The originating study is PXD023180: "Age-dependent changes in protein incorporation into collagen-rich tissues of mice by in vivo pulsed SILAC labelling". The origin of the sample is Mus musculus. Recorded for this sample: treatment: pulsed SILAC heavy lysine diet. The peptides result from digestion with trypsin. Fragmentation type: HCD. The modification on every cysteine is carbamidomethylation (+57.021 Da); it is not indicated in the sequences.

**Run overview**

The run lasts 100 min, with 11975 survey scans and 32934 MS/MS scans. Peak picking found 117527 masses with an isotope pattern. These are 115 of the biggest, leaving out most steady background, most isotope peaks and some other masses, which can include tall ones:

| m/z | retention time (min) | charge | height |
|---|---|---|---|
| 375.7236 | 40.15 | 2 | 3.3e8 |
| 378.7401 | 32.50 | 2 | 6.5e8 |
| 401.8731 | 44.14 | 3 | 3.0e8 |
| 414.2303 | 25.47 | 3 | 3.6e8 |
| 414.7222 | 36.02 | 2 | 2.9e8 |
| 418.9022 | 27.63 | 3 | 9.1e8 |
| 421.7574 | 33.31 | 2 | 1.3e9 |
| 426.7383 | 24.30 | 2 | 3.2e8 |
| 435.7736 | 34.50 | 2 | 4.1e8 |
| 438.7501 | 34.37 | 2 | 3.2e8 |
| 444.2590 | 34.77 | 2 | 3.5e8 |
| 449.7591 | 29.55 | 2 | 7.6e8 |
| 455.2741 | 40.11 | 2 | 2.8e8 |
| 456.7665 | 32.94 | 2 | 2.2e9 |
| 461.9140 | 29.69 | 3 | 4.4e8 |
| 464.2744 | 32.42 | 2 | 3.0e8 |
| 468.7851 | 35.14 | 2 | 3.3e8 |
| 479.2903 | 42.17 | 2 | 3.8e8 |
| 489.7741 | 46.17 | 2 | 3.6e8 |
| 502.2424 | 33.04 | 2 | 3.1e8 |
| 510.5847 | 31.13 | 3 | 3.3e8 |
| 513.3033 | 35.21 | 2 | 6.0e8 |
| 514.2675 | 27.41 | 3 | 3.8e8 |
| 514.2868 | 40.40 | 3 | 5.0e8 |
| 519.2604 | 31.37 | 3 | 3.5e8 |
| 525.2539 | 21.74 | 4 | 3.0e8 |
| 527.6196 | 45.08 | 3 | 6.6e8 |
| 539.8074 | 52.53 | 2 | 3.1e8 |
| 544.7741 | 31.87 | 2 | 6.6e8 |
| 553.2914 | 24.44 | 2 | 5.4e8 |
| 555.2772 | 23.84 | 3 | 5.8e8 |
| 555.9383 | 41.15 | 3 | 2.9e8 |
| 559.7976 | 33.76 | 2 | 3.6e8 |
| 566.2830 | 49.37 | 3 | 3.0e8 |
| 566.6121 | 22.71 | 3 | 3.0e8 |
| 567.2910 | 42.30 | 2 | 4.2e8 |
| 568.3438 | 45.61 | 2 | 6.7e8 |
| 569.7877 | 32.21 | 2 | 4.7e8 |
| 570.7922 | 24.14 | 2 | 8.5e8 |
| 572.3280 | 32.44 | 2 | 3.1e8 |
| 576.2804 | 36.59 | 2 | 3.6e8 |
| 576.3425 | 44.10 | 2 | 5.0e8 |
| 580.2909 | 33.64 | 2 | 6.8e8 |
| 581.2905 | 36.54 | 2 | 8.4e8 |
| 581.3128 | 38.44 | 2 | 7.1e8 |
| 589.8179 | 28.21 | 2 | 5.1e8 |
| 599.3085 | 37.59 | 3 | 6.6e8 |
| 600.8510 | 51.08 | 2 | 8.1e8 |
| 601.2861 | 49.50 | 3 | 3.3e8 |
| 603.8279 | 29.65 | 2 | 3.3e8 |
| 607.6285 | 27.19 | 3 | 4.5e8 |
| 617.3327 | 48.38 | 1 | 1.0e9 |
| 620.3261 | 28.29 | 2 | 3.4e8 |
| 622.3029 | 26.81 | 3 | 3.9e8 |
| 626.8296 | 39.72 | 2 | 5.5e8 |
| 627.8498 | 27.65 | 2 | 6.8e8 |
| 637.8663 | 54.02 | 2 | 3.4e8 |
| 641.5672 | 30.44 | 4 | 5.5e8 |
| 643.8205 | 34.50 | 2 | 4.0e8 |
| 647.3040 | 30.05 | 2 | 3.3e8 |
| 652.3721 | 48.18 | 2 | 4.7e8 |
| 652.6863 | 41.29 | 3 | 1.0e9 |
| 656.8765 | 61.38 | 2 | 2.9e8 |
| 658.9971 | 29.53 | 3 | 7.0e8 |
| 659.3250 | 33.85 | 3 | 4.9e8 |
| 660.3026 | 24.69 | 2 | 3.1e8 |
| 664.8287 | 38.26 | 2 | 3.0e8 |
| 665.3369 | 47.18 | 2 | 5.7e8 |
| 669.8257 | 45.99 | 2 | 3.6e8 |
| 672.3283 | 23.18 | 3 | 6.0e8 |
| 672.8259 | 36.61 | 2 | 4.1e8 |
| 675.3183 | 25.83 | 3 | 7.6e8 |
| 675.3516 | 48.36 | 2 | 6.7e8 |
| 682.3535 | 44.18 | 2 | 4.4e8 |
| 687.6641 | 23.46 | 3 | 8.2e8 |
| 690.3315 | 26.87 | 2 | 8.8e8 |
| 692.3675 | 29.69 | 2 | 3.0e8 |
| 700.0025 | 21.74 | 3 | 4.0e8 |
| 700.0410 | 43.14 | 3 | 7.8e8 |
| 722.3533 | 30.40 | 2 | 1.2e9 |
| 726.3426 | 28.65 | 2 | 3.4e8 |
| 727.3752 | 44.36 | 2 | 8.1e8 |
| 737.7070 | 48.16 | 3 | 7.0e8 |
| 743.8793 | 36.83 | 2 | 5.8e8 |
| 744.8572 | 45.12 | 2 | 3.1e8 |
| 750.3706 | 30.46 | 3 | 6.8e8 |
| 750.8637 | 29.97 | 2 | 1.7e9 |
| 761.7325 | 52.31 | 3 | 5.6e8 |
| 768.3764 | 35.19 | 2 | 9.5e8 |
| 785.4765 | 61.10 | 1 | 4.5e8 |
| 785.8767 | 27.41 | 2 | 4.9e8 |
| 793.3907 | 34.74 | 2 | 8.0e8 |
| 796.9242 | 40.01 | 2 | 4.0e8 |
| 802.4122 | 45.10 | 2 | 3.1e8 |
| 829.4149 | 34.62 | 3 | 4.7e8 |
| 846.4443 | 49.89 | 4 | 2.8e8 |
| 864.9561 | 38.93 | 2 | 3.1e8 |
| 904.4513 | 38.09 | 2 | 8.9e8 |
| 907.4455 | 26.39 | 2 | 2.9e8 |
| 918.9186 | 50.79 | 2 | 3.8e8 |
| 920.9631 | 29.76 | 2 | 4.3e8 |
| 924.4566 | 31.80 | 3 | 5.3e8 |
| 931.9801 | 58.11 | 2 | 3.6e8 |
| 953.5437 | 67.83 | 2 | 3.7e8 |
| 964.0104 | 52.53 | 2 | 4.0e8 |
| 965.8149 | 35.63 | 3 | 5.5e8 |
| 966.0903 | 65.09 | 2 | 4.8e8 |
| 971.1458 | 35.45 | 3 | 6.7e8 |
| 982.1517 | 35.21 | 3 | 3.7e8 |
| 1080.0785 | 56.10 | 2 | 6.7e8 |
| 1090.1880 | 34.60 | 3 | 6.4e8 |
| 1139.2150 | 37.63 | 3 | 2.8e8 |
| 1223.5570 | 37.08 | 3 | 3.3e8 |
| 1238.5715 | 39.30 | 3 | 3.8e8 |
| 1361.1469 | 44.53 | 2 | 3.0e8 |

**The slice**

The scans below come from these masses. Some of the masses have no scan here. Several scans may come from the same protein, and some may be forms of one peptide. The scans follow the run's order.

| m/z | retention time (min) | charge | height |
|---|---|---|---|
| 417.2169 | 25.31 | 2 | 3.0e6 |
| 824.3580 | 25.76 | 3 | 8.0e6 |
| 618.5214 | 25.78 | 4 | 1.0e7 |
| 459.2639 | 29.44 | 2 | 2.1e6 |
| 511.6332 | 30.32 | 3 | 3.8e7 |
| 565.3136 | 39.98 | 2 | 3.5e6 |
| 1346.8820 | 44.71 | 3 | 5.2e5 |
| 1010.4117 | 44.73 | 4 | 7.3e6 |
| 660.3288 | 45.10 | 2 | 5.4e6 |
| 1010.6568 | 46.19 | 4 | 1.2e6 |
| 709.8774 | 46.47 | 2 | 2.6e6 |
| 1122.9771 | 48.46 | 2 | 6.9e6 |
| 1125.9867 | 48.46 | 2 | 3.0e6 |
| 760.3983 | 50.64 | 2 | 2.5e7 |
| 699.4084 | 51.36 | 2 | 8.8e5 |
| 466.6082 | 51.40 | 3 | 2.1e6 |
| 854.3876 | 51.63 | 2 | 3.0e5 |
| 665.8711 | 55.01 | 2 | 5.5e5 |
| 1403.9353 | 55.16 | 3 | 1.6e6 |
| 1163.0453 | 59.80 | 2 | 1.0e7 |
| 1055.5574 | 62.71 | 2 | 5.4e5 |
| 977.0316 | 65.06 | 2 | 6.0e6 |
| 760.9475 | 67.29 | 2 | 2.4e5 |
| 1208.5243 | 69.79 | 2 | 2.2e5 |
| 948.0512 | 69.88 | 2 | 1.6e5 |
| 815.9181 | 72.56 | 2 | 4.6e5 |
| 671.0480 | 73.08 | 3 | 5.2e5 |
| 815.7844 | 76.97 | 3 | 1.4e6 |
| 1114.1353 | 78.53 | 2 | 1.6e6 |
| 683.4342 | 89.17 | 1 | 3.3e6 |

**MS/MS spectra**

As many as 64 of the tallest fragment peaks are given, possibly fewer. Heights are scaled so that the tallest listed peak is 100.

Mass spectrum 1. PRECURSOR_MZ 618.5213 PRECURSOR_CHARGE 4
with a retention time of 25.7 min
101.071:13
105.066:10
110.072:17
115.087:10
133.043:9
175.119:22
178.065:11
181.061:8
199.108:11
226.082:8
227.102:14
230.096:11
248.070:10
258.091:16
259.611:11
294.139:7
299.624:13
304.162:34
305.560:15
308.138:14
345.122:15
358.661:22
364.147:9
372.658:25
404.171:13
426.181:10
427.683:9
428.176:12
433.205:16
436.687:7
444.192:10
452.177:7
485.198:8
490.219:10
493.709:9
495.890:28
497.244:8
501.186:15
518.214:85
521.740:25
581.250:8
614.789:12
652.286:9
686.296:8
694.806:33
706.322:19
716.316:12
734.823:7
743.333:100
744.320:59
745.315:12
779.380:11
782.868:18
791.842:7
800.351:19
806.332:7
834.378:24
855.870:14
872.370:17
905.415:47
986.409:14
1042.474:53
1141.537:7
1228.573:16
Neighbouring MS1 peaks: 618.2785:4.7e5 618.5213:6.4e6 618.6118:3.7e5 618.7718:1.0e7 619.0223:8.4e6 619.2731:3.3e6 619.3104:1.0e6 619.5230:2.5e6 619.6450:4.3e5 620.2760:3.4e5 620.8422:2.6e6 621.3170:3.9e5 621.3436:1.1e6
Peak identities:
mz,ion
175.119,y1
304.162,y2
433.205,y3
706.322,y5
834.378,y6
905.415,y7
1042.474,y8
521.740,y8^2
1141.537,y9
1228.573,y10
614.789,y10^2
694.806,y11^2
743.333,y12^2
495.890,y12^3
800.351,y13^2
248.070,b2
404.171,b3
518.214,b4
259.611,b4^2
308.138,b5^2
372.658,b6^2
872.370,b7
436.687,b7^2
986.409,b8
493.709,b8^2
686.296,y11-17^2
734.823,y12-17^2
791.842,y13-17^2
855.870,y14-17^2
501.186,b4-17
299.624,b5-17^2
364.147,b6-17^2
427.683,b7-18^2
428.176,b7-17^2
485.198,b8-17^2
490.219,a4
199.108,internal PE-28
227.102,internal PE
230.096,internal PC-28
258.091,internal PC
345.122,internal PCS
444.192,internal PCSV
497.244,internal RNPE
581.250,internal PCSVH
652.286,internal PCSVHA
101.071,imm Q
110.072,imm H
133.043,imm C(cam)
Suggested sequence: SCRNPEQNPCSVHAQCIEER, very strong
From: Thrombospondin-4 (Thbs4, Q9Z1T2)

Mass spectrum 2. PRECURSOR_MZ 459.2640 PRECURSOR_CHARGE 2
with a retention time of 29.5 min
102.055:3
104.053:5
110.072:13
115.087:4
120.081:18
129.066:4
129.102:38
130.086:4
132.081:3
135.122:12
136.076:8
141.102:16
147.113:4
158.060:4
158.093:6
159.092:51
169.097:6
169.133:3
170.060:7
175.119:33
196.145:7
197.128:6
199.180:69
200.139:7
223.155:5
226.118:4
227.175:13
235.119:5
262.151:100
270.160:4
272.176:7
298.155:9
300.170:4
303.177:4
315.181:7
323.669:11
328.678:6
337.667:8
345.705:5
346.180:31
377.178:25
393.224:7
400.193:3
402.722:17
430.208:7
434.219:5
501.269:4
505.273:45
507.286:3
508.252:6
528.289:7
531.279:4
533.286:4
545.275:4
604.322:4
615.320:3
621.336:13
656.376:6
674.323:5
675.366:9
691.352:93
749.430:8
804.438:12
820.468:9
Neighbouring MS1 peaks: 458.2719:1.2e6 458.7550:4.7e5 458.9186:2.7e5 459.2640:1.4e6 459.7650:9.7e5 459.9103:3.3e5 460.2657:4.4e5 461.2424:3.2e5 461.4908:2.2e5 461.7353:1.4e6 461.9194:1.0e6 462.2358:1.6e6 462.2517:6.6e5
Peak identities:
mz,ion
175.119,y1
262.151,y2
377.178,y3
505.273,y4
691.352,y5
346.180,y5^2
804.438,y6
402.722,y6^2
227.175,b2
656.376,b5
158.093,y1-17
674.323,y5-17
337.667,y5-17^2
199.180,a2
272.176,internal LW-28
300.170,internal LW
315.181,internal WK
430.208,internal WKD
159.092,imm W
Suggested sequence: LLWKDSR, very strong
From: Thrombospondin-4 (Thbs4, Q9Z1T2)

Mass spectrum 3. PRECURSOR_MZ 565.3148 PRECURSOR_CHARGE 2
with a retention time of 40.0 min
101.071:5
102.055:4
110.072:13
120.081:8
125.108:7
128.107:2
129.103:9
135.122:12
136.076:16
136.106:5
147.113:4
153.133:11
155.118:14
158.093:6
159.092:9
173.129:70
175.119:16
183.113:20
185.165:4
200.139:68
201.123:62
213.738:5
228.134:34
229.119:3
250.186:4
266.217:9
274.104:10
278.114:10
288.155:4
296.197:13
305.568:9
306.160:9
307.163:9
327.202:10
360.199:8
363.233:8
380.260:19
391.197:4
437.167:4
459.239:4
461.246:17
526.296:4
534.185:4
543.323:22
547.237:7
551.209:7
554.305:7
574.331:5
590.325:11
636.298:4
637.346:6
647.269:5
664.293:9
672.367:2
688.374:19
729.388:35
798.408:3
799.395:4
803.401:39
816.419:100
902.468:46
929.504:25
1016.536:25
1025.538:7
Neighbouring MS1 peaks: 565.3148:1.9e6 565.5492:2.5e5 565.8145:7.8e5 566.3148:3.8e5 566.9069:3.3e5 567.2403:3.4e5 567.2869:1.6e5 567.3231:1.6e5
Peak identities:
mz,ion
153.133,y1
266.217,y2
380.260,y3
543.323,y4
672.367,y5
729.388,y6
816.419,y7
929.504,y8
1016.536,y9
201.123,b2
135.122,y1-18
136.106,y1-17
363.233,y3-17
526.296,y4-17
798.408,y7-18
799.395,y7-17
183.113,b2-18
296.197,b3-18
173.129,a2
200.139,internal NL-28
228.134,internal NL
274.104,internal SGE
278.114,internal YN
288.155,internal SIS
391.197,internal YNL
437.167,internal SGEY
102.055,imm E
136.076,imm Y
Suggested sequence: LSISGEYNLK[Label:13C(6)], very strong
From: Alpha-1-antitrypsin 1-1 (Serpina1a, P07758) (or a close relative)

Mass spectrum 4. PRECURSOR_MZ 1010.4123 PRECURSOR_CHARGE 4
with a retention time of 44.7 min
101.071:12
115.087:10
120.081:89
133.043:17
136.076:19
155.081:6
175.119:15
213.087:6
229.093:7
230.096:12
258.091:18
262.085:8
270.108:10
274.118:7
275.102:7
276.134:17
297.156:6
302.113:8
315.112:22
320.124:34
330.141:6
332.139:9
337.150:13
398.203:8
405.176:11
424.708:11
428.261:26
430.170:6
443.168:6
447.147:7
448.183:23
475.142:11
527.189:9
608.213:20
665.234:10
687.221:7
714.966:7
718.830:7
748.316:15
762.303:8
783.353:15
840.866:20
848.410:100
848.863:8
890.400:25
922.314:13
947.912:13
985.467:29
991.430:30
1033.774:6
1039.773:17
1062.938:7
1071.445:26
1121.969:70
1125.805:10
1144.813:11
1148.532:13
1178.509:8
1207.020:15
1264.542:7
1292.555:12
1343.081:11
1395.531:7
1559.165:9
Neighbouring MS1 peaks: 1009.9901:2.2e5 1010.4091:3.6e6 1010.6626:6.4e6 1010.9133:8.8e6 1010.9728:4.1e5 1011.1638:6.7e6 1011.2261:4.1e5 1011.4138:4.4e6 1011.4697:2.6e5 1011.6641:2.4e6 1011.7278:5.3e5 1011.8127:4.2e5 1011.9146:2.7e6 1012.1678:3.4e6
Peak identities:
mz,ion
175.119,y1
428.261,y4
848.410,y7
424.708,y7^2
985.467,y8
1148.532,y9
718.830,y11^2
783.353,y12^2
840.866,y13^2
890.400,y14^2
947.912,y15^2
991.430,y16^2
1071.445,y17^2
1121.969,y18^2
748.316,y18^3
1178.509,y19^2
1207.020,y20^2
1292.555,y22^2
1343.081,y23^2
1559.165,y27^2
1039.773,y27^3
320.124,b3
448.183,b4
608.213,b5
665.234,b6
922.314,b8
1062.938,y17-17^2
302.113,b3-18
430.170,b4-18
155.081,internal GP
213.087,internal PD
229.093,internal GNG
230.096,internal PC-28
258.091,internal PC
262.085,internal TC
270.108,internal PDG
276.134,internal FQ
315.112,internal CGP
330.141,internal TGNG
443.168,internal QCGP
475.142,internal CGPC
527.189,internal PCPDG
101.071,imm Q
120.081,imm F
133.043,imm C(cam)
136.076,imm Y
Suggested sequence: DGFQCGPCPDGYTGNGITCSDVDECKYHPCYPGVR, very strong
From: Thrombospondin-4 (Thbs4, Q9Z1T2)

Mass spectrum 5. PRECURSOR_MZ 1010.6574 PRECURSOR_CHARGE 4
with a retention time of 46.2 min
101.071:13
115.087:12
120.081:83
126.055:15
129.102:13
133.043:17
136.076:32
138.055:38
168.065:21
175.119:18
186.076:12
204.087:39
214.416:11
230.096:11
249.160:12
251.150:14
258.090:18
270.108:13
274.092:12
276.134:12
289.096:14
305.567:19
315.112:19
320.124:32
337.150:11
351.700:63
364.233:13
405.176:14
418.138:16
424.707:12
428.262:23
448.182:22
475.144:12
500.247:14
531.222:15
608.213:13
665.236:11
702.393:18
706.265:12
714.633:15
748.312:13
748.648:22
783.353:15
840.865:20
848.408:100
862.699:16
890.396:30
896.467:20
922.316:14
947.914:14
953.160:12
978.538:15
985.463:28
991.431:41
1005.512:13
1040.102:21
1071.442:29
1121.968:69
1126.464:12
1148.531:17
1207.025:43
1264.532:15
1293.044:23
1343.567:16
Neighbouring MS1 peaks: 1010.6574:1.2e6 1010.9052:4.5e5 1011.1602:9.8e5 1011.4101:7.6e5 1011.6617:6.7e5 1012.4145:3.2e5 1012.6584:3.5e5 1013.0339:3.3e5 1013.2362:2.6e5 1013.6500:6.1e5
Against scan 4, this peptide measures about 0.98 Da heavier. The peaks in common include scan 4's y13^2, y14^2, y15^2, y16^2, y17^2, y18^2, y18^3 and y20^2. Shifted by that mass, divided by the ion's charge: scan 4's y22^2 to 1293.044, y23^2 to 1343.567, y27^3 to 1040.102.
Peak identities:
mz,ion
175.119,y1
428.262,y4
848.408,y7
424.707,y7^2
985.463,y8
1148.531,y9
783.353,y12^2
840.865,y13^2
890.396,y14^2
947.914,y15^2
991.431,y16^2
1071.442,y17^2
714.633,y17^3
1121.968,y18^2
748.312,y18^3
1207.025,y20^2
1264.532,y21^2
1293.044,y22^2
1343.567,y23^2
1040.102,y27^3
320.124,b3
448.182,b4
608.213,b5
665.236,b6
922.316,b8
230.096,internal PC-28
258.090,internal PC
270.108,internal PDG
276.134,internal FQ
289.096,internal QC
315.112,internal CGP
475.144,internal CGPC
101.071,imm Q
120.081,imm F
133.043,imm C(cam)
136.076,imm Y
748.648,y18^3 isotope
Suggested sequence: DGFQCGPCPDGYTGN[Deamidated]GITCSDVDECKYHPCYPGVR, very strong
From: Thrombospondin-4 (Thbs4, Q9Z1T2)

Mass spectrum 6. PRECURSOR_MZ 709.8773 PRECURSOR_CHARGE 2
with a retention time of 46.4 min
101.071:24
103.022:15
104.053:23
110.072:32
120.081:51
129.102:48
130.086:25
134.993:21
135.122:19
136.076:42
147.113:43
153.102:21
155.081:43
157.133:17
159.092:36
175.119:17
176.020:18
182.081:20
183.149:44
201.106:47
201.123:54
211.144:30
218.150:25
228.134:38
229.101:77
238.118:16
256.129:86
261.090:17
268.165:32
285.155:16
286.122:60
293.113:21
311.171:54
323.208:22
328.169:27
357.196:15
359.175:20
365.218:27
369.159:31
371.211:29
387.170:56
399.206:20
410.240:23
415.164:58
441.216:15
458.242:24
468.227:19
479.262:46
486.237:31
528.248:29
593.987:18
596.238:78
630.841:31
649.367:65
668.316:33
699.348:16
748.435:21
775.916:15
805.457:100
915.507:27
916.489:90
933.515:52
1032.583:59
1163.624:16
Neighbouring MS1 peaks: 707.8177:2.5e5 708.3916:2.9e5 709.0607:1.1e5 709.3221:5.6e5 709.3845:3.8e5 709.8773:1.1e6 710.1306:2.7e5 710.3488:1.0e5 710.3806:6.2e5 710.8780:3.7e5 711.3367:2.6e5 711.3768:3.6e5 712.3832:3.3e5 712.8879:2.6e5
Peak identities:
mz,ion
147.113,y1
218.150,y2
365.218,y3
479.262,y4
649.367,y6
748.435,y7
805.457,y8
933.515,y9
1032.583,y10
1163.624,y11
630.841,y12^2
256.129,b3
387.170,b4
486.237,b5
129.102,y1-18
130.086,y1-17
201.123,y2-17
916.489,y9-17
238.118,b3-18
369.159,b4-18
468.227,b5-18
228.134,a3
359.175,a4
458.242,a5
155.081,internal GP
201.106,internal PM-28
229.101,internal PM
285.155,internal VQG
286.122,internal GPM
328.169,internal PMV
101.071,imm Q
104.053,imm M
120.081,imm F
Suggested sequence: TGPMVQGVGINFAK, very strong
From: Thrombospondin-4 (Thbs4, Q9Z1T2)

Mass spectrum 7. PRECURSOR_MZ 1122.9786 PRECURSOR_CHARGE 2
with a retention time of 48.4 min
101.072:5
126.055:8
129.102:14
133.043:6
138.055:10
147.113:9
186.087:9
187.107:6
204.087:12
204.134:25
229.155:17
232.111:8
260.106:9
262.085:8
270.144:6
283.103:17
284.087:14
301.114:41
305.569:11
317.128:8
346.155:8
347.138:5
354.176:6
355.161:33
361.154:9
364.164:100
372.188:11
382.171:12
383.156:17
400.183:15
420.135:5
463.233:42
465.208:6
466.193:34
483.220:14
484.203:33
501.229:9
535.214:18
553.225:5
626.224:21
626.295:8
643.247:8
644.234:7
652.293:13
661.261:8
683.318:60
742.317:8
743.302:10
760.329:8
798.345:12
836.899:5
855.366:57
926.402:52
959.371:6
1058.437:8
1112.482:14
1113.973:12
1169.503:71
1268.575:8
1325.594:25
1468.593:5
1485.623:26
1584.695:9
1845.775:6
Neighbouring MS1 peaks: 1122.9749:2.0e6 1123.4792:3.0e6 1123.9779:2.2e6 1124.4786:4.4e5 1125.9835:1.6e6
Peak identities:
mz,ion
147.113,y1
204.134,y2
364.164,y3
463.233,y4
626.295,y5
683.318,y6
798.345,y7
855.366,y8
926.402,y9
1112.482,y10
1169.503,y11
1268.575,y12
1325.594,y13
1485.623,y14
1584.695,y15
1845.775,y17
186.087,b2
301.114,b3
400.183,b4
501.229,b5
661.261,b6
760.329,b7
129.102,y1-18
187.107,y2-17
346.155,y3-18
347.138,y3-17
1468.593,y14-17
283.103,b3-18
284.087,b3-17
382.171,b4-18
383.156,b4-17
483.220,b5-18
484.203,b5-17
643.247,b6-18
644.234,b6-17
742.317,b7-18
959.371,b9-18
1058.437,b10-18
101.072,a1
372.188,a4
1113.973,precursor-18^2
232.111,internal CV-28
260.106,internal CV
262.085,internal TC
317.128,internal VCG
361.154,internal VTC
420.135,internal CVC
133.043,imm C(cam)
Suggested sequence: QGDVTCVCGVGWAGDGYVCGK, very strong
From: Thrombospondin-4 (Thbs4, Q9Z1T2)

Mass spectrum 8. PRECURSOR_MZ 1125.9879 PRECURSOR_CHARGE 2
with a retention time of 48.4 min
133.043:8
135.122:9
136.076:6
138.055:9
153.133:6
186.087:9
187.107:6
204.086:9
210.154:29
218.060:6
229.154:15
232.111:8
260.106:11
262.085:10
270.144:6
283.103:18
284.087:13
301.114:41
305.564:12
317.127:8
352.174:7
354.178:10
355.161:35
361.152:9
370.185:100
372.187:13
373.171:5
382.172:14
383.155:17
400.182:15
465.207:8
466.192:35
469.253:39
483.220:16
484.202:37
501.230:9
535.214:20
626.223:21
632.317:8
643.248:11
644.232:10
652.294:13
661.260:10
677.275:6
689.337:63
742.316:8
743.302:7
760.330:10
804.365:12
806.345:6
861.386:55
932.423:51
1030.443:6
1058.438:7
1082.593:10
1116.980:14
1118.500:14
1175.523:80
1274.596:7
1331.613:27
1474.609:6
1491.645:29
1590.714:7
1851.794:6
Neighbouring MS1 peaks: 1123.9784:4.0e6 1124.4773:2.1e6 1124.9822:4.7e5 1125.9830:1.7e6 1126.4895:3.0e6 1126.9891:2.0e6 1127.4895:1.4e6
Relative to scan 7, this peptide measures about 6.02 Da heavier. The peaks in common include scan 7's b2, b3, b4, b5, b6 and b7. Shifted by that mass: that scan's y1 to 153.133, y2 to 210.154, y3 to 370.185, y4 to 469.253, y5 to 632.317.
Peak identities:
mz,ion
153.133,y1
210.154,y2
370.185,y3
469.253,y4
632.317,y5
689.337,y6
804.365,y7
861.386,y8
932.423,y9
1118.500,y10
1175.523,y11
1274.596,y12
1331.613,y13
1491.645,y14
1590.714,y15
1851.794,y17
186.087,b2
301.114,b3
400.182,b4
501.230,b5
661.260,b6
760.330,b7
135.122,y1-18
352.174,y3-18
1474.609,y14-17
283.103,b3-18
284.087,b3-17
382.172,b4-18
383.155,b4-17
483.220,b5-18
484.202,b5-17
643.248,b6-18
644.232,b6-17
742.316,b7-18
743.302,b7-17
1058.438,b10-18
372.187,a4
1116.980,precursor-18^2
218.060,internal CG
232.111,internal CV-28
260.106,internal CV
262.085,internal TC
317.127,internal VCG
361.152,internal VTC
373.171,internal GDVT
133.043,imm C(cam)
136.076,imm Y
Suggested sequence: QGDVTCVCGVGWAGDGYVCGK[Label:13C(6)], very strong
From: Thrombospondin-4 (Thbs4, Q9Z1T2)

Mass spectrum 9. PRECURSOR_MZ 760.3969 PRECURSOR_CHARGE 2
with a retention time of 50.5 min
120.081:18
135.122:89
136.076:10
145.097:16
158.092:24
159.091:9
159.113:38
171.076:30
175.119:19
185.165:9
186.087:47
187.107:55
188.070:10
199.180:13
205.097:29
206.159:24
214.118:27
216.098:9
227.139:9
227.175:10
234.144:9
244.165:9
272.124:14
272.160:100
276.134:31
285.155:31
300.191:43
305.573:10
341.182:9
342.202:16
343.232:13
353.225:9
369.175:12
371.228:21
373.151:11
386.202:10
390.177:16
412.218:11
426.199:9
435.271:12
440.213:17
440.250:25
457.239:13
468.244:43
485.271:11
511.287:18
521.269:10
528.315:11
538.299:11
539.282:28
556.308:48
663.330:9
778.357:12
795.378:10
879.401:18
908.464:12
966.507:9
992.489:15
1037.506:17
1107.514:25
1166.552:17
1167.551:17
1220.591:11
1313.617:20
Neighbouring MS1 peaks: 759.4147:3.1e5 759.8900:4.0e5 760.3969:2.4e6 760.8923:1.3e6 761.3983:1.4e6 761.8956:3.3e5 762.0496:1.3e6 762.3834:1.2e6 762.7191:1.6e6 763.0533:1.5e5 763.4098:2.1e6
Peak identities:
mz,ion
234.144,y2
663.330,y6
778.357,y7
879.401,y8
992.489,y9
1107.514,y10
1220.591,y11
187.107,b2
300.191,b3
159.113,a2
Suggested sequence: SVLLDLTDSNVESK, very strong
From: CD109 antigen (Cd109, Q8R422)

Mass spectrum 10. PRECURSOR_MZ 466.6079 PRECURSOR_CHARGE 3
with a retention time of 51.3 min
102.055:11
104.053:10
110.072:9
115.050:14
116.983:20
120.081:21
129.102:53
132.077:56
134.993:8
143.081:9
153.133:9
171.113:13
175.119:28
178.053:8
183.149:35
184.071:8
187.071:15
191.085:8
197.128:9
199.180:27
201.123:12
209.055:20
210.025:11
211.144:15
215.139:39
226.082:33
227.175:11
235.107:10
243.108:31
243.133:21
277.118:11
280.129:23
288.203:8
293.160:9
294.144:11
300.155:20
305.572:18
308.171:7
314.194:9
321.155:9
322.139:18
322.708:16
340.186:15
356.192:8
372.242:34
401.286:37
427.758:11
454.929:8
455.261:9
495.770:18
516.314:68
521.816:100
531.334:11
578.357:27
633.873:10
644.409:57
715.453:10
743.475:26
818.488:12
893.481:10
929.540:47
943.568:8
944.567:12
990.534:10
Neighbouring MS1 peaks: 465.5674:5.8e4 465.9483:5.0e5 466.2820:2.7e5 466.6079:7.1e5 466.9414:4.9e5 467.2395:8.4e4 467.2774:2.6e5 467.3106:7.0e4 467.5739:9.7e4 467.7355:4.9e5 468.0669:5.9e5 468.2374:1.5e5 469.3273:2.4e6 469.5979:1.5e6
Peak identities:
mz,ion
175.119,y1
288.203,y2
401.286,y3
516.314,y4
644.409,y5
322.708,y5^2
743.475,y6
372.242,y6^2
929.540,y8
521.816,y9^2
578.357,y10^2
243.108,b2
356.192,b3
314.194,y5-17^2
427.758,y7-18^2
633.873,y11-17^2
226.082,b2-17
171.113,internal LG
187.071,internal GE
199.180,internal LL-28
227.175,internal LL
300.155,internal LGE
102.055,imm E
Suggested sequence: NQLLGEVKDLLR, very strong
From: Thrombospondin-4 (Thbs4, Q9Z1T2)

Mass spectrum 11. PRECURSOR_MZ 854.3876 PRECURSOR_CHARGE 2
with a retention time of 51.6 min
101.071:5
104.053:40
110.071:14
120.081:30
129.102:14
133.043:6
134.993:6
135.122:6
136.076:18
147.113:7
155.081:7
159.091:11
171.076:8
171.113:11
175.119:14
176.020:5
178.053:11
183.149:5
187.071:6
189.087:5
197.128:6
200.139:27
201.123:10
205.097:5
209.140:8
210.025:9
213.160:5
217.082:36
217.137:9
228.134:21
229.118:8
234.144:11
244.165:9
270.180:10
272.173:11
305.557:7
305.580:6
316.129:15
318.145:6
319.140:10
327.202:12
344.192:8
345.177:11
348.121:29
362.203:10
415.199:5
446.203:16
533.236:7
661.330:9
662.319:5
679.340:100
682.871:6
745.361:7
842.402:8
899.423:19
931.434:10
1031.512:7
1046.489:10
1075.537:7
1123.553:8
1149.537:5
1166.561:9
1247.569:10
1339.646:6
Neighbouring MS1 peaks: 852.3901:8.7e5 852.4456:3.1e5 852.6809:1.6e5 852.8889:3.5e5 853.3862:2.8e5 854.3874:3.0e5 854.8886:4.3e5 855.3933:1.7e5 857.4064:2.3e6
Peak identities:
mz,ion
147.113,y1
234.144,y2
362.203,y3
679.340,y6
842.402,y7
899.423,y8
1046.489,y9
1247.569,y11
217.082,b2
348.121,b3
129.102,y1-18
344.192,y3-18
345.177,y3-17
661.330,y6-18
662.319,y6-17
189.087,a2
155.081,internal PG
201.123,internal LS
205.097,internal FG
318.145,internal GYP
319.140,internal NFG
446.203,internal MLSN
533.236,internal PGYQS
101.071,imm Q
104.053,imm M
120.081,imm F
136.076,imm Y
Suggested sequence: TDMLSNFGYPGYQSK, very strong
From: Metalloproteinase inhibitor 3 (Timp3, P39876)

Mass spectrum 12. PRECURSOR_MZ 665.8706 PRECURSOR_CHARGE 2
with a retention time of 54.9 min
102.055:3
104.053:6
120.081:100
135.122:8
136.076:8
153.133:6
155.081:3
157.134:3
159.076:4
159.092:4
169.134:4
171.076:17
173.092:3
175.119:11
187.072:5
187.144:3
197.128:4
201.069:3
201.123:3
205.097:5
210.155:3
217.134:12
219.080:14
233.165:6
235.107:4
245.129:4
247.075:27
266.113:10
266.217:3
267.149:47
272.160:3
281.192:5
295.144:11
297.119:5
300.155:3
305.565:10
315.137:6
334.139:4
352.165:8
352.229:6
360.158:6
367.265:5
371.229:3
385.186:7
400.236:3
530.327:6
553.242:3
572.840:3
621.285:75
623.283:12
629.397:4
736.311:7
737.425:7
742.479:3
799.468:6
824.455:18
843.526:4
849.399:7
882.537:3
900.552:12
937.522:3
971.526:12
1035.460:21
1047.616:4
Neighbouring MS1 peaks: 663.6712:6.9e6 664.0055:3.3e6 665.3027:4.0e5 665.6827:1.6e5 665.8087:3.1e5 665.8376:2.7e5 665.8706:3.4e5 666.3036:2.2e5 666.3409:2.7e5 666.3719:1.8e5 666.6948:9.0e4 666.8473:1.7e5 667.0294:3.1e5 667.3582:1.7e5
Peak identities:
mz,ion
153.133,y1
266.217,y2
367.265,y3
530.327,y4
629.397,y5
742.479,y6
843.526,y7
900.552,y8
1047.616,y9
572.840,y10^2
187.072,b2
135.122,y1-18
882.537,y8-18
266.113,b3-18
102.055,a1
159.076,a2
272.160,internal GTL
371.229,internal GTLV
120.081,imm F
136.076,imm Y
Suggested sequence: EGPFGTLVYTIK[Label:13C(6)], very strong
From: Metalloproteinase inhibitor 3 (Timp3, P39876)

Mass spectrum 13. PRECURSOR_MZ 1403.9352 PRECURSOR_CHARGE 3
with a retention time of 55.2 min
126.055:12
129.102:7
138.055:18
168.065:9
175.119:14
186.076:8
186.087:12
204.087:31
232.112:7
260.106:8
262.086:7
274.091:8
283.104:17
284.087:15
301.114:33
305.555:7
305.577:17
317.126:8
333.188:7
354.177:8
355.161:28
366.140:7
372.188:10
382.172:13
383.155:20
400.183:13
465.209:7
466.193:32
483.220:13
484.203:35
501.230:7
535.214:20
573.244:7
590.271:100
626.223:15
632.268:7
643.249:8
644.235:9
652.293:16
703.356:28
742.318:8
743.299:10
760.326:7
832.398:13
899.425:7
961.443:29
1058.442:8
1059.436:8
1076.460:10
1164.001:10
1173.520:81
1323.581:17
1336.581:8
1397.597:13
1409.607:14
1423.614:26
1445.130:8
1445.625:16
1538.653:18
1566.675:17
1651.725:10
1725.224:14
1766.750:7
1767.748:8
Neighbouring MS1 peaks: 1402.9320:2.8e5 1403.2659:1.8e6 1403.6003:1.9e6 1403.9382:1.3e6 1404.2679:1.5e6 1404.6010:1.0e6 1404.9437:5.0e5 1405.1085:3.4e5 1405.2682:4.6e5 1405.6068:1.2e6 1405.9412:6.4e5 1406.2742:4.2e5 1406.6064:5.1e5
Peak identities:
mz,ion
175.119,y1
333.188,y3
590.271,y5
703.356,y6
832.398,y7
961.443,y8
1173.520,y10
1336.581,y11
1423.614,y12
1538.653,y13
1651.725,y14
1766.750,y15
186.087,b2
301.114,b3
400.183,b4
501.230,b5
760.326,b7
573.244,y5-17
283.104,b3-18
284.087,b3-17
382.172,b4-18
383.155,b4-17
483.220,b5-18
484.203,b5-17
643.249,b6-18
644.235,b6-17
742.318,b7-18
743.299,b7-17
1058.442,b10-18
372.188,a4
232.112,internal CV-28
260.106,internal CV
262.086,internal TC
317.126,internal VCG
1059.436,b10-18 isotope
1767.748,y15 isotope
Suggested sequence: QGDVTCVCGVGWAGDGYVCGKDVDIDSYPDEELPCSAR picked at isotope +3, strong
From: Thrombospondin-4 (Thbs4, Q9Z1T2)

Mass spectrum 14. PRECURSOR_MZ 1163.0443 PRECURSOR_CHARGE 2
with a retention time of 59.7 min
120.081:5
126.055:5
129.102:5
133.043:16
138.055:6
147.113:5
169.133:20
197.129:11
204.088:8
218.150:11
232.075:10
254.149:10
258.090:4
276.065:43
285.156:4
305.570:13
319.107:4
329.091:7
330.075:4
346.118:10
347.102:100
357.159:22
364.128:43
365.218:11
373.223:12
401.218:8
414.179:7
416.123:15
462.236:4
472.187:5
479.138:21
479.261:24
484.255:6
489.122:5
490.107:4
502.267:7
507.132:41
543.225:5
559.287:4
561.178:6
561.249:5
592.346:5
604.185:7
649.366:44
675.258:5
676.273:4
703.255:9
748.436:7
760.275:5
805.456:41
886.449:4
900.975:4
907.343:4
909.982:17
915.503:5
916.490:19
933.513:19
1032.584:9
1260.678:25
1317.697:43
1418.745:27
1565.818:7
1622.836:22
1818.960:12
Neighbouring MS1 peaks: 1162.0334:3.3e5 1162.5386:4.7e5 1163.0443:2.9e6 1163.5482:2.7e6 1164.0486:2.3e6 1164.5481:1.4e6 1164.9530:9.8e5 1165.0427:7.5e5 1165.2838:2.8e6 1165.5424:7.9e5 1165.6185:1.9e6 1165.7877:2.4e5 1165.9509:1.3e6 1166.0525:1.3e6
Compared with scan 6, the neutral mass is about 906.33 Da heavier. Shared peaks include that scan's y2, y3, y4, y6, y7, y8, y9 and y10.
Peak identities:
mz,ion
147.113,y1
218.150,y2
365.218,y3
479.261,y4
592.346,y5
649.366,y6
748.436,y7
805.456,y8
933.513,y9
1032.584,y10
1260.678,y12
1317.697,y13
1418.745,y14
1565.818,y15
1622.836,y16
1818.960,y18
909.982,y18^2
276.065,b2
347.102,b3
507.132,b4
604.185,b5
703.255,b6
760.275,b7
907.343,b8
129.102,y1-18
462.236,y4-17
916.490,y9-17
900.975,y18-18^2
329.091,b3-18
489.122,b4-18
133.043,a1
319.107,a3
479.138,a4
675.258,a6
169.133,internal PV-28
197.129,internal PV
232.075,internal AC
254.149,internal PVG
258.090,internal CP
285.156,internal VQG
357.159,internal CPV
401.218,internal PVGF
414.179,internal CPVG
502.267,internal PVGFT
559.287,internal PVGFTG
120.081,imm F
Suggested sequence: CDACPVGFTGPMVQGVGINFAK, very strong
From: Thrombospondin-4 (Thbs4, Q9Z1T2)

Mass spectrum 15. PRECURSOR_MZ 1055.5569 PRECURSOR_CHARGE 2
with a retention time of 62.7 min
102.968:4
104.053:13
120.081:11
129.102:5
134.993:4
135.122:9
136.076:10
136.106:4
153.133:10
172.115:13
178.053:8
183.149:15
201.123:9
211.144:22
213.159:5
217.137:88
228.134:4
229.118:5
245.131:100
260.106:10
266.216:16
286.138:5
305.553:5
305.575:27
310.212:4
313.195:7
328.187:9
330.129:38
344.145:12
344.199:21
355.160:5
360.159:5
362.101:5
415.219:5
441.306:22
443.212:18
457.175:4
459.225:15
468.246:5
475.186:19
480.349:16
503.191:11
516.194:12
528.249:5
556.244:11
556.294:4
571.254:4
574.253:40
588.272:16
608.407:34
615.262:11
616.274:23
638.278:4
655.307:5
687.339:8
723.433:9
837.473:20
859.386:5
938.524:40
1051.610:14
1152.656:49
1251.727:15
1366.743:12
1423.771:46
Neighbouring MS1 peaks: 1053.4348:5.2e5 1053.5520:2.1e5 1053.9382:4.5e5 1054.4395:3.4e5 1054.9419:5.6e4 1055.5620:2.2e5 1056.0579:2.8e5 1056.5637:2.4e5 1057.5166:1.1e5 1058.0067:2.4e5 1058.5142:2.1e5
Peak identities:
mz,ion
153.133,y1
266.216,y2
480.349,y4
608.407,y6
723.433,y7
837.473,y8
938.524,y9
1051.610,y10
1152.656,y11
1251.727,y12
1366.743,y13
1423.771,y14
245.131,b2
344.199,b3
459.225,b4
574.253,b5
687.339,b6
859.386,b8
135.122,y1-18
136.106,y1-17
556.244,b5-18
217.137,a2
201.123,internal VT
213.159,internal LV
229.118,internal DI
286.138,internal DIG
328.187,internal LVD
330.129,internal VDD
344.145,internal DDI
443.212,internal LVDD
104.053,imm M
Suggested sequence: MLVDDIGDVTITNDGATILK[Label:13C(6)], very strong
From: T-complex protein 1 subunit alpha (Tcp1, P11983)

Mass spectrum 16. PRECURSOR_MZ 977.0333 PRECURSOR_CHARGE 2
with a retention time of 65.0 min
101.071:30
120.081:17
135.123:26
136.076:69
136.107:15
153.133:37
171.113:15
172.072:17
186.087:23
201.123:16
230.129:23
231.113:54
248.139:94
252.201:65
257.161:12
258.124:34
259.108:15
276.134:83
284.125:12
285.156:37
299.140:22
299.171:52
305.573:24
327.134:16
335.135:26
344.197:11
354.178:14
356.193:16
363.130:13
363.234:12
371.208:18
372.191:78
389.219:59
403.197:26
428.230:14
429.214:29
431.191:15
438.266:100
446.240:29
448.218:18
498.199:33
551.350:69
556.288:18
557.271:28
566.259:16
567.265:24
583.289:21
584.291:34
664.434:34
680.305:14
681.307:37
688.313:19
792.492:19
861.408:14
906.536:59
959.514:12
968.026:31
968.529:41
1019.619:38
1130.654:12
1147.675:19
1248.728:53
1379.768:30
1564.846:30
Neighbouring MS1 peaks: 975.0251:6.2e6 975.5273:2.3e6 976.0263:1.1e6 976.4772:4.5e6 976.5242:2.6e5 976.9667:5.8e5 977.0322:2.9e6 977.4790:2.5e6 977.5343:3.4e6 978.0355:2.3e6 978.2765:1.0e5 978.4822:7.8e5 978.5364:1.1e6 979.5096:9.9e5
Peak identities:
mz,ion
153.133,y1
252.201,y2
438.266,y4
551.350,y5
664.434,y6
792.492,y7
906.536,y8
1019.619,y9
1147.675,y10
1248.728,y11
1379.768,y12
1564.846,y14
276.134,b2
389.219,b3
446.240,b4
135.123,y1-18
136.107,y1-17
363.234,y3-18
1130.654,y10-17
258.124,b2-18
259.108,b2-17
371.208,b3-18
372.191,b3-17
428.230,b4-18
429.214,b4-17
556.288,b5-18
557.271,b5-17
688.313,b6-17
101.071,a1
248.139,a2
968.026,precursor-18^2
968.529,precursor-17^2
171.113,internal LG
186.087,internal GQ
299.171,internal LGQ
356.193,internal QLN
120.081,imm F
Suggested sequence: QFLGQMTQLNQLLGEVK[Label:13C(6)], very strong
From: Thrombospondin-4 (Thbs4, Q9Z1T2)

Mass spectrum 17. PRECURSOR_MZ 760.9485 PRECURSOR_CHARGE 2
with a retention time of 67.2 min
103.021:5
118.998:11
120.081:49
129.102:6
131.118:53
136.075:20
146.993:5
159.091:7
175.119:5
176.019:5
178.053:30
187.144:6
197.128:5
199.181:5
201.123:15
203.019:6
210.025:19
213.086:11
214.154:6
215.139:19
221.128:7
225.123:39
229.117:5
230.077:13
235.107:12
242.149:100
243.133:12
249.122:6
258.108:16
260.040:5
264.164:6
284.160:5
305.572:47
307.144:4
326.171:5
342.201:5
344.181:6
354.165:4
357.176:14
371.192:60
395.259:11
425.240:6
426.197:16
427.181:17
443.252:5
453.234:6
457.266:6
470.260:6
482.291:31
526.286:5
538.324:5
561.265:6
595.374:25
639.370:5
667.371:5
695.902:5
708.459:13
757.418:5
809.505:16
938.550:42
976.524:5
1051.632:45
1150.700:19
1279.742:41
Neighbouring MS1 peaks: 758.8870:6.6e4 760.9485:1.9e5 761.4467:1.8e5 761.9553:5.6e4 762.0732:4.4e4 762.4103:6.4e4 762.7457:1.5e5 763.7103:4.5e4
Peak identities:
mz,ion
395.259,y3
482.291,y4
595.374,y5
708.459,y6
809.505,y7
938.550,y8
1051.632,y9
1150.700,y10
1279.742,y11
242.149,b2
371.192,b3
470.260,b4
264.164,y2-18
225.123,b2-17
354.165,b3-17
453.234,b4-17
214.154,a2
187.144,internal TL-28
197.128,internal TL-18
201.123,internal LS
215.139,internal TL
229.117,internal EV
243.133,internal IE
258.108,internal QE
326.171,internal IET-18
342.201,internal EVI
344.181,internal IET
357.176,internal QEV
443.252,internal VIET
457.266,internal IETL
Suggested sequence: LQEVIETLLSLEK[Label:13C(6)], very strong
From: 26S proteasome non-ATPase regulatory subunit 12 (Psmd12, Q9D8W5)

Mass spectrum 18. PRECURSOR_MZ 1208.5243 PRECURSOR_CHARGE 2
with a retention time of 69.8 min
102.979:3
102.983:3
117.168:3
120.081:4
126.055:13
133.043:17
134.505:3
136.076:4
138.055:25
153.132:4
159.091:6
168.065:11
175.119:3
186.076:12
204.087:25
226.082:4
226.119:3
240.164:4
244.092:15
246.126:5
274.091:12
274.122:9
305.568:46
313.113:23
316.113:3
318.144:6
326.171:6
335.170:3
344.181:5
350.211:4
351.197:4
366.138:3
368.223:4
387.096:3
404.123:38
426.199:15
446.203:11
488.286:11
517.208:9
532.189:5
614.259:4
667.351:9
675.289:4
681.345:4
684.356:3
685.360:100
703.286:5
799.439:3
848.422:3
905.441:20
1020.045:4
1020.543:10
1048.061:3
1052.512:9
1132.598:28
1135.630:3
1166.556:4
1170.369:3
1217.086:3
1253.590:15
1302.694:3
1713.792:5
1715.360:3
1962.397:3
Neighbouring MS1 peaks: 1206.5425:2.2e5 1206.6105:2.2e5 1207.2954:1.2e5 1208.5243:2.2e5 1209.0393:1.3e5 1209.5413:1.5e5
Peak identities:
mz,ion
153.132,y1
240.164,y2
368.223,y3
685.360,y6
848.422,y7
905.441,y8
1052.512,y9
1166.556,y10
1253.590,y11
1713.792,y15
244.092,b2
404.123,b3
517.208,b4
703.286,b5
350.211,y3-18
351.197,y3-17
667.351,y6-18
226.082,b2-18
387.096,b3-17
675.289,a5
246.126,internal CL-28
274.122,internal CL
318.144,internal GYP
446.203,internal MLSN
120.081,imm F
133.043,imm C(cam)
136.076,imm Y
159.091,imm W
Suggested sequence: NECLWTDMLSNFGYPGYQSK[Label:13C(6)], strong
From: Metalloproteinase inhibitor 3 (Timp3, P39876)

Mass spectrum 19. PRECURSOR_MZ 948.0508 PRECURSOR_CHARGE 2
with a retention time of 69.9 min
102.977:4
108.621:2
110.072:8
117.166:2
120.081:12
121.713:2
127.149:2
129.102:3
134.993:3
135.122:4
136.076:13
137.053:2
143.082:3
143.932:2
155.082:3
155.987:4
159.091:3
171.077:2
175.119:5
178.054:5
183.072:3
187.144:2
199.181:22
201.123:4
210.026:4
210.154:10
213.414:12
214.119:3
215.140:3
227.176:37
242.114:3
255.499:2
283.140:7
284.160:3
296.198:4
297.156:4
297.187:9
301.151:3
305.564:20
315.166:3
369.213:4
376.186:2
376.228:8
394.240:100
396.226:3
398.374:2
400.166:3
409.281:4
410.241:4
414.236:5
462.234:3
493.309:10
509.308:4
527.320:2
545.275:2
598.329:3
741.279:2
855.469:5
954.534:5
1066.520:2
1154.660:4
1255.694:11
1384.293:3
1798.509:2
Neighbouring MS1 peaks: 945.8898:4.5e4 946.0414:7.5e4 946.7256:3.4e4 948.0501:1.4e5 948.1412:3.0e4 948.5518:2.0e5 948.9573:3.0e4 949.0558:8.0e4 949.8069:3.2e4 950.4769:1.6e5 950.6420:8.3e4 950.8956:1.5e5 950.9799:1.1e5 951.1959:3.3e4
Peak identities:
mz,ion
210.154,y2
297.187,y3
394.240,y4
493.309,y5
855.469,y8
954.534,y9
1255.694,y12
227.176,b2
527.320,b5
135.122,y1-18
376.228,y4-18
509.308,b5-18
199.181,a2
187.144,internal IT-28
201.123,internal SI
214.119,internal VN
215.140,internal IT
242.114,internal PSG
283.140,internal VNS-18
284.160,internal VPS
297.156,internal NSI-18
301.151,internal VNS
315.166,internal NSI
414.236,internal LVNS
462.234,internal VNTF
120.081,imm F
Suggested sequence: ILVNSITSLVNTFVPSGK[Label:13C(6)], very strong
From: Acid ceramidase (Asah1, Q9WV54)

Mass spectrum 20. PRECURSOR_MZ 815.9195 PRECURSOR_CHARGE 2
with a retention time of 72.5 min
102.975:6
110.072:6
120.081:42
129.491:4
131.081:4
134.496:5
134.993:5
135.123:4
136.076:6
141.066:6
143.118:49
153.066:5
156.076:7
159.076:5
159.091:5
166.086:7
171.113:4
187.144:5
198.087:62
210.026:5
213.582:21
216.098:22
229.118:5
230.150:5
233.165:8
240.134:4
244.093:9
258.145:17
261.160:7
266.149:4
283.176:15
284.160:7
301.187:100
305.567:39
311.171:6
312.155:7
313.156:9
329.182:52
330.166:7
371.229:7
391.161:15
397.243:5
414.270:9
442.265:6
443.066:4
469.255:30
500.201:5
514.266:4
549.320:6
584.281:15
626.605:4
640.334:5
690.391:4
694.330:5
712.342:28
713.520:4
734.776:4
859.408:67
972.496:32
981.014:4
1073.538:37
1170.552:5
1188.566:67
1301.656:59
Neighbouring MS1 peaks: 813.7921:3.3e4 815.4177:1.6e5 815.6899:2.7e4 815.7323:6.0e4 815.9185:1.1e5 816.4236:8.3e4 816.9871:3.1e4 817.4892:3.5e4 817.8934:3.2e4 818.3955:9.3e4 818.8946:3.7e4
Peak identities: none
Suggested sequence: no peptide assigned

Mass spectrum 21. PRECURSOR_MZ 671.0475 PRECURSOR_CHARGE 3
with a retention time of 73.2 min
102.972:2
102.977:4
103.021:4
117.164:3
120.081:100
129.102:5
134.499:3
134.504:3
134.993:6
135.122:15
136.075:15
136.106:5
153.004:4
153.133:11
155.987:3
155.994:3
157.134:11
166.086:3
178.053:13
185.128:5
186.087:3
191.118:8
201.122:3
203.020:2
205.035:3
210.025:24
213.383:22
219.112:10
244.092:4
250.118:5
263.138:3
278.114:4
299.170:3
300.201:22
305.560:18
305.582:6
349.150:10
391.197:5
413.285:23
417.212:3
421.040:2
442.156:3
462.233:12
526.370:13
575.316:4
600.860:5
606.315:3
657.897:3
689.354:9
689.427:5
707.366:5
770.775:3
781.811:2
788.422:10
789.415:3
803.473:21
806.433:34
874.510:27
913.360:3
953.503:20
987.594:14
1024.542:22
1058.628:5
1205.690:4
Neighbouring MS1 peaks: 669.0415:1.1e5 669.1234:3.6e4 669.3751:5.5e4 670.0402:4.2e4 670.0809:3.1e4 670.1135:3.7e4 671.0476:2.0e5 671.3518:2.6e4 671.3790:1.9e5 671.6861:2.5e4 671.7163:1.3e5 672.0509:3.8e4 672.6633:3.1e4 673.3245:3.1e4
Peak identities:
mz,ion
153.133,y1
300.201,y2
413.285,y3
526.370,y4
689.427,y5
803.473,y6
874.510,y7
987.594,y8
1058.628,y9
1205.690,y10
606.315,b5
707.366,b6
806.433,b7
953.503,b8
1024.542,b9
135.122,y1-18
136.106,y1-17
689.354,b6-18
788.422,b7-18
789.415,b7-17
157.134,internal AL-28
185.128,internal AL
186.087,internal AN
191.118,internal FA-28
201.122,internal TV
219.112,internal FA
244.092,internal DQ
250.118,internal NY-28
278.114,internal NY
299.170,internal LAN
349.150,internal ANY
391.197,internal NYI
462.233,internal LANY
120.081,imm F
136.075,imm Y
Suggested sequence: K[Label:13C(6)]LDQDTVFALANYILFK[Label:13C(6)], very strong
From: Alpha-1-antitrypsin 1-1 (Serpina1a, P07758) (or a close relative)

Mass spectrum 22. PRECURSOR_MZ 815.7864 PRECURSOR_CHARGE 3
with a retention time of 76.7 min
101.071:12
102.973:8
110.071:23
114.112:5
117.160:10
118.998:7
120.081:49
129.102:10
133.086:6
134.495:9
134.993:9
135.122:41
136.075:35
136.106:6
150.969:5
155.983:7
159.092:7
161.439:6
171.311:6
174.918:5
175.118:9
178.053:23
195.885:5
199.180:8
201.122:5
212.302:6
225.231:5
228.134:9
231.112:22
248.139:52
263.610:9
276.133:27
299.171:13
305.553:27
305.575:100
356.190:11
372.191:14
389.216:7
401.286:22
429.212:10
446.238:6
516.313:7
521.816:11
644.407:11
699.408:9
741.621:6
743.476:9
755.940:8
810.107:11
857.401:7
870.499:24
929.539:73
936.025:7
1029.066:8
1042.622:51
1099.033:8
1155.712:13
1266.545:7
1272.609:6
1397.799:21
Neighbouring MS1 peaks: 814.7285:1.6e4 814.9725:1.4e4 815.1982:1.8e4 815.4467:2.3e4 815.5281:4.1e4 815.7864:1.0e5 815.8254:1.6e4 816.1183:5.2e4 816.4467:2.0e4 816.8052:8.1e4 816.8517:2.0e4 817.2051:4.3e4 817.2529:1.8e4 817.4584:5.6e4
Peak identities:
mz,ion
175.118,y1
401.286,y3
516.313,y4
644.407,y5
743.476,y6
929.539,y8
1042.622,y9
521.816,y9^2
1155.712,y10
1397.799,y12
699.408,y12^2
755.940,y13^2
870.499,y15^2
936.025,y16^2
276.133,b2
389.216,b3
446.238,b4
372.191,b3-17
429.212,b4-17
1272.609,b11-17
101.071,a1
248.139,a2
228.134,internal LN
299.171,internal LGQ
356.190,internal QLN
120.081,imm F
Suggested sequence: QFLGQMTQLNQLLGEVKDLLR picked at isotope +1, very strong
From: Thrombospondin-4 (Thbs4, Q9Z1T2)

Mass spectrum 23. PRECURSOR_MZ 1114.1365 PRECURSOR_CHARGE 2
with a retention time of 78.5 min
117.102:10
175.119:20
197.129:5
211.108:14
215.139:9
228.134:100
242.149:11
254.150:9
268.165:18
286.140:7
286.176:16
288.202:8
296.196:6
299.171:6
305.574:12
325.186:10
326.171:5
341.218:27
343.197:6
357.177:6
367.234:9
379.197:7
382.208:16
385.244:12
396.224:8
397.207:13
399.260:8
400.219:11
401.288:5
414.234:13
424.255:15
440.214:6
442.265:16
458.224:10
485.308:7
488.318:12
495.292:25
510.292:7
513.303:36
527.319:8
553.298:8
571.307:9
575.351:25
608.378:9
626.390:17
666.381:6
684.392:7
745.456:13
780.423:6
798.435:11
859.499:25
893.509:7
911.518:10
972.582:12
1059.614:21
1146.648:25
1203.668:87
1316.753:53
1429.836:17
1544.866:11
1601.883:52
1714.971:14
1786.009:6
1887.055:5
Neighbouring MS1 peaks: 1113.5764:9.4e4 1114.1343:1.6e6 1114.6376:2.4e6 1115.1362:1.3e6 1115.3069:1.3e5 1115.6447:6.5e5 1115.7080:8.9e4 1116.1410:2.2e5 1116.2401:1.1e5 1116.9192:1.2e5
Peak identities:
mz,ion
175.119,y1
288.202,y2
401.288,y3
488.318,y4
575.351,y5
745.456,y7
859.499,y8
972.582,y9
1059.614,y10
1146.648,y11
1203.668,y12
1316.753,y13
1429.836,y14
1544.866,y15
1601.883,y16
1714.971,y17
1786.009,y18
893.509,y18^2
1887.055,y19
228.134,b2
341.218,b3
442.265,b4
513.303,b5
626.390,b6
798.435,b8
911.518,b9
211.108,b2-17
424.255,b4-18
495.292,b5-18
608.378,b6-18
666.381,b7-17
780.423,b8-18
485.308,a5
197.129,internal IT-18
215.139,internal IT
242.149,internal QI
268.165,internal ITA-18
286.140,internal IGD
286.176,internal ITA
325.186,internal QIT-18
343.197,internal QIT
357.177,internal AIGD
399.260,internal ITAI
414.234,internal QITA
Suggested sequence: VQITAIGDILGSSINGLSSLIR, very strong
From: CD109 antigen (Cd109, Q8R422)

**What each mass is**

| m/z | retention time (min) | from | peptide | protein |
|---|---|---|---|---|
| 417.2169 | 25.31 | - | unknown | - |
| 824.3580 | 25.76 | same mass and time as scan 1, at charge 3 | SCRNPEQNPCSVHAQCIEER | Thbs4 |
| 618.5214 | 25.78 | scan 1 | SCRNPEQNPCSVHAQCIEER | Thbs4 |
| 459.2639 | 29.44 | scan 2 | LLWKDSR | Thbs4 |
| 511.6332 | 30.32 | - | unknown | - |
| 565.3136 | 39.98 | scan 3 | LSISGEYNLK[Label:13C(6)] | Serpina1a (or a close relative) |
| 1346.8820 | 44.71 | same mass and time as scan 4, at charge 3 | DGFQCGPCPDGYTGNGITCSDVDECKYHPCYPGVR | Thbs4 |
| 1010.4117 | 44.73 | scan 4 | DGFQCGPCPDGYTGNGITCSDVDECKYHPCYPGVR | Thbs4 |
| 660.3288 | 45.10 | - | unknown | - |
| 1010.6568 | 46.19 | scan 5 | DGFQCGPCPDGYTGN[Deamidated]GITCSDVDECKYHPCYPGVR | Thbs4 |
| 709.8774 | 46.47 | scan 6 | TGPMVQGVGINFAK | Thbs4 |
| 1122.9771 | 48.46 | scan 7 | QGDVTCVCGVGWAGDGYVCGK | Thbs4 |
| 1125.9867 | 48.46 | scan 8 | QGDVTCVCGVGWAGDGYVCGK[Label:13C(6)] | Thbs4 |
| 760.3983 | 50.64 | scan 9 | SVLLDLTDSNVESK | Cd109 |
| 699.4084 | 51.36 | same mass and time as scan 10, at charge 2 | NQLLGEVKDLLR | Thbs4 |
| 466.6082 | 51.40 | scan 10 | NQLLGEVKDLLR | Thbs4 |
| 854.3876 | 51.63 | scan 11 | TDMLSNFGYPGYQSK | Timp3 |
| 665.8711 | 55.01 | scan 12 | EGPFGTLVYTIK[Label:13C(6)] | Timp3 |
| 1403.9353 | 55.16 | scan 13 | QGDVTCVCGVGWAGDGYVCGKDVDIDSYPDEELPCSAR picked at isotope +3 | Thbs4 |
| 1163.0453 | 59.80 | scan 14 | CDACPVGFTGPMVQGVGINFAK | Thbs4 |
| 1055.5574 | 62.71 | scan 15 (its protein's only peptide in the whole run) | MLVDDIGDVTITNDGATILK[Label:13C(6)] | Tcp1 (rests on one peptide) |
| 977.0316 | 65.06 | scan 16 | QFLGQMTQLNQLLGEVK[Label:13C(6)] | Thbs4 |
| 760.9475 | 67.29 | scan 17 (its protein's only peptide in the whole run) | LQEVIETLLSLEK[Label:13C(6)] | Psmd12 (rests on one peptide) |
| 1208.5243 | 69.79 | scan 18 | NECLWTDMLSNFGYPGYQSK[Label:13C(6)] | Timp3 |
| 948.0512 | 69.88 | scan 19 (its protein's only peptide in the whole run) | ILVNSITSLVNTFVPSGK[Label:13C(6)] | Asah1 (rests on one peptide) |
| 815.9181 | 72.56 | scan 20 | unknown | - |
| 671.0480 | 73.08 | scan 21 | K[Label:13C(6)]LDQDTVFALANYILFK[Label:13C(6)] | Serpina1a (or a close relative) |
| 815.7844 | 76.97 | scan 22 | QFLGQMTQLNQLLGEVKDLLR picked at isotope +1 | Thbs4 |
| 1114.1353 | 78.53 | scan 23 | VQITAIGDILGSSINGLSSLIR | Cd109 |
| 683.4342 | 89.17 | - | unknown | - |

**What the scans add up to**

- Scans 1, 2, 4, 5, 6, 7, 8, 10, 13, 14, 16 and 22: 10 peptides of Thrombospondin-4 (Thbs4, Q9Z1T2). These scans cover residues 224-244, 308-342, 352-373, 425-482 and 867-873 of its 963 residues.
- Scans 3 and 21: 2 peptides of Alpha-1-antitrypsin 1-1 (Serpina1a, P07758). These scans cover residues 193-209 and 309-318 of its 413 residues. Each could also come from a close relative.
- Scans 9 and 23: 2 peptides of CD109 antigen (Cd109, Q8R422). These scans cover residues 865-878 and 897-918 of its 1442 residues.
- Scans 11, 12 and 18: 3 peptides of Metalloproteinase inhibitor 3 (Timp3, P39876). These scans cover residues 54-65 and 161-180 of its 211 residues.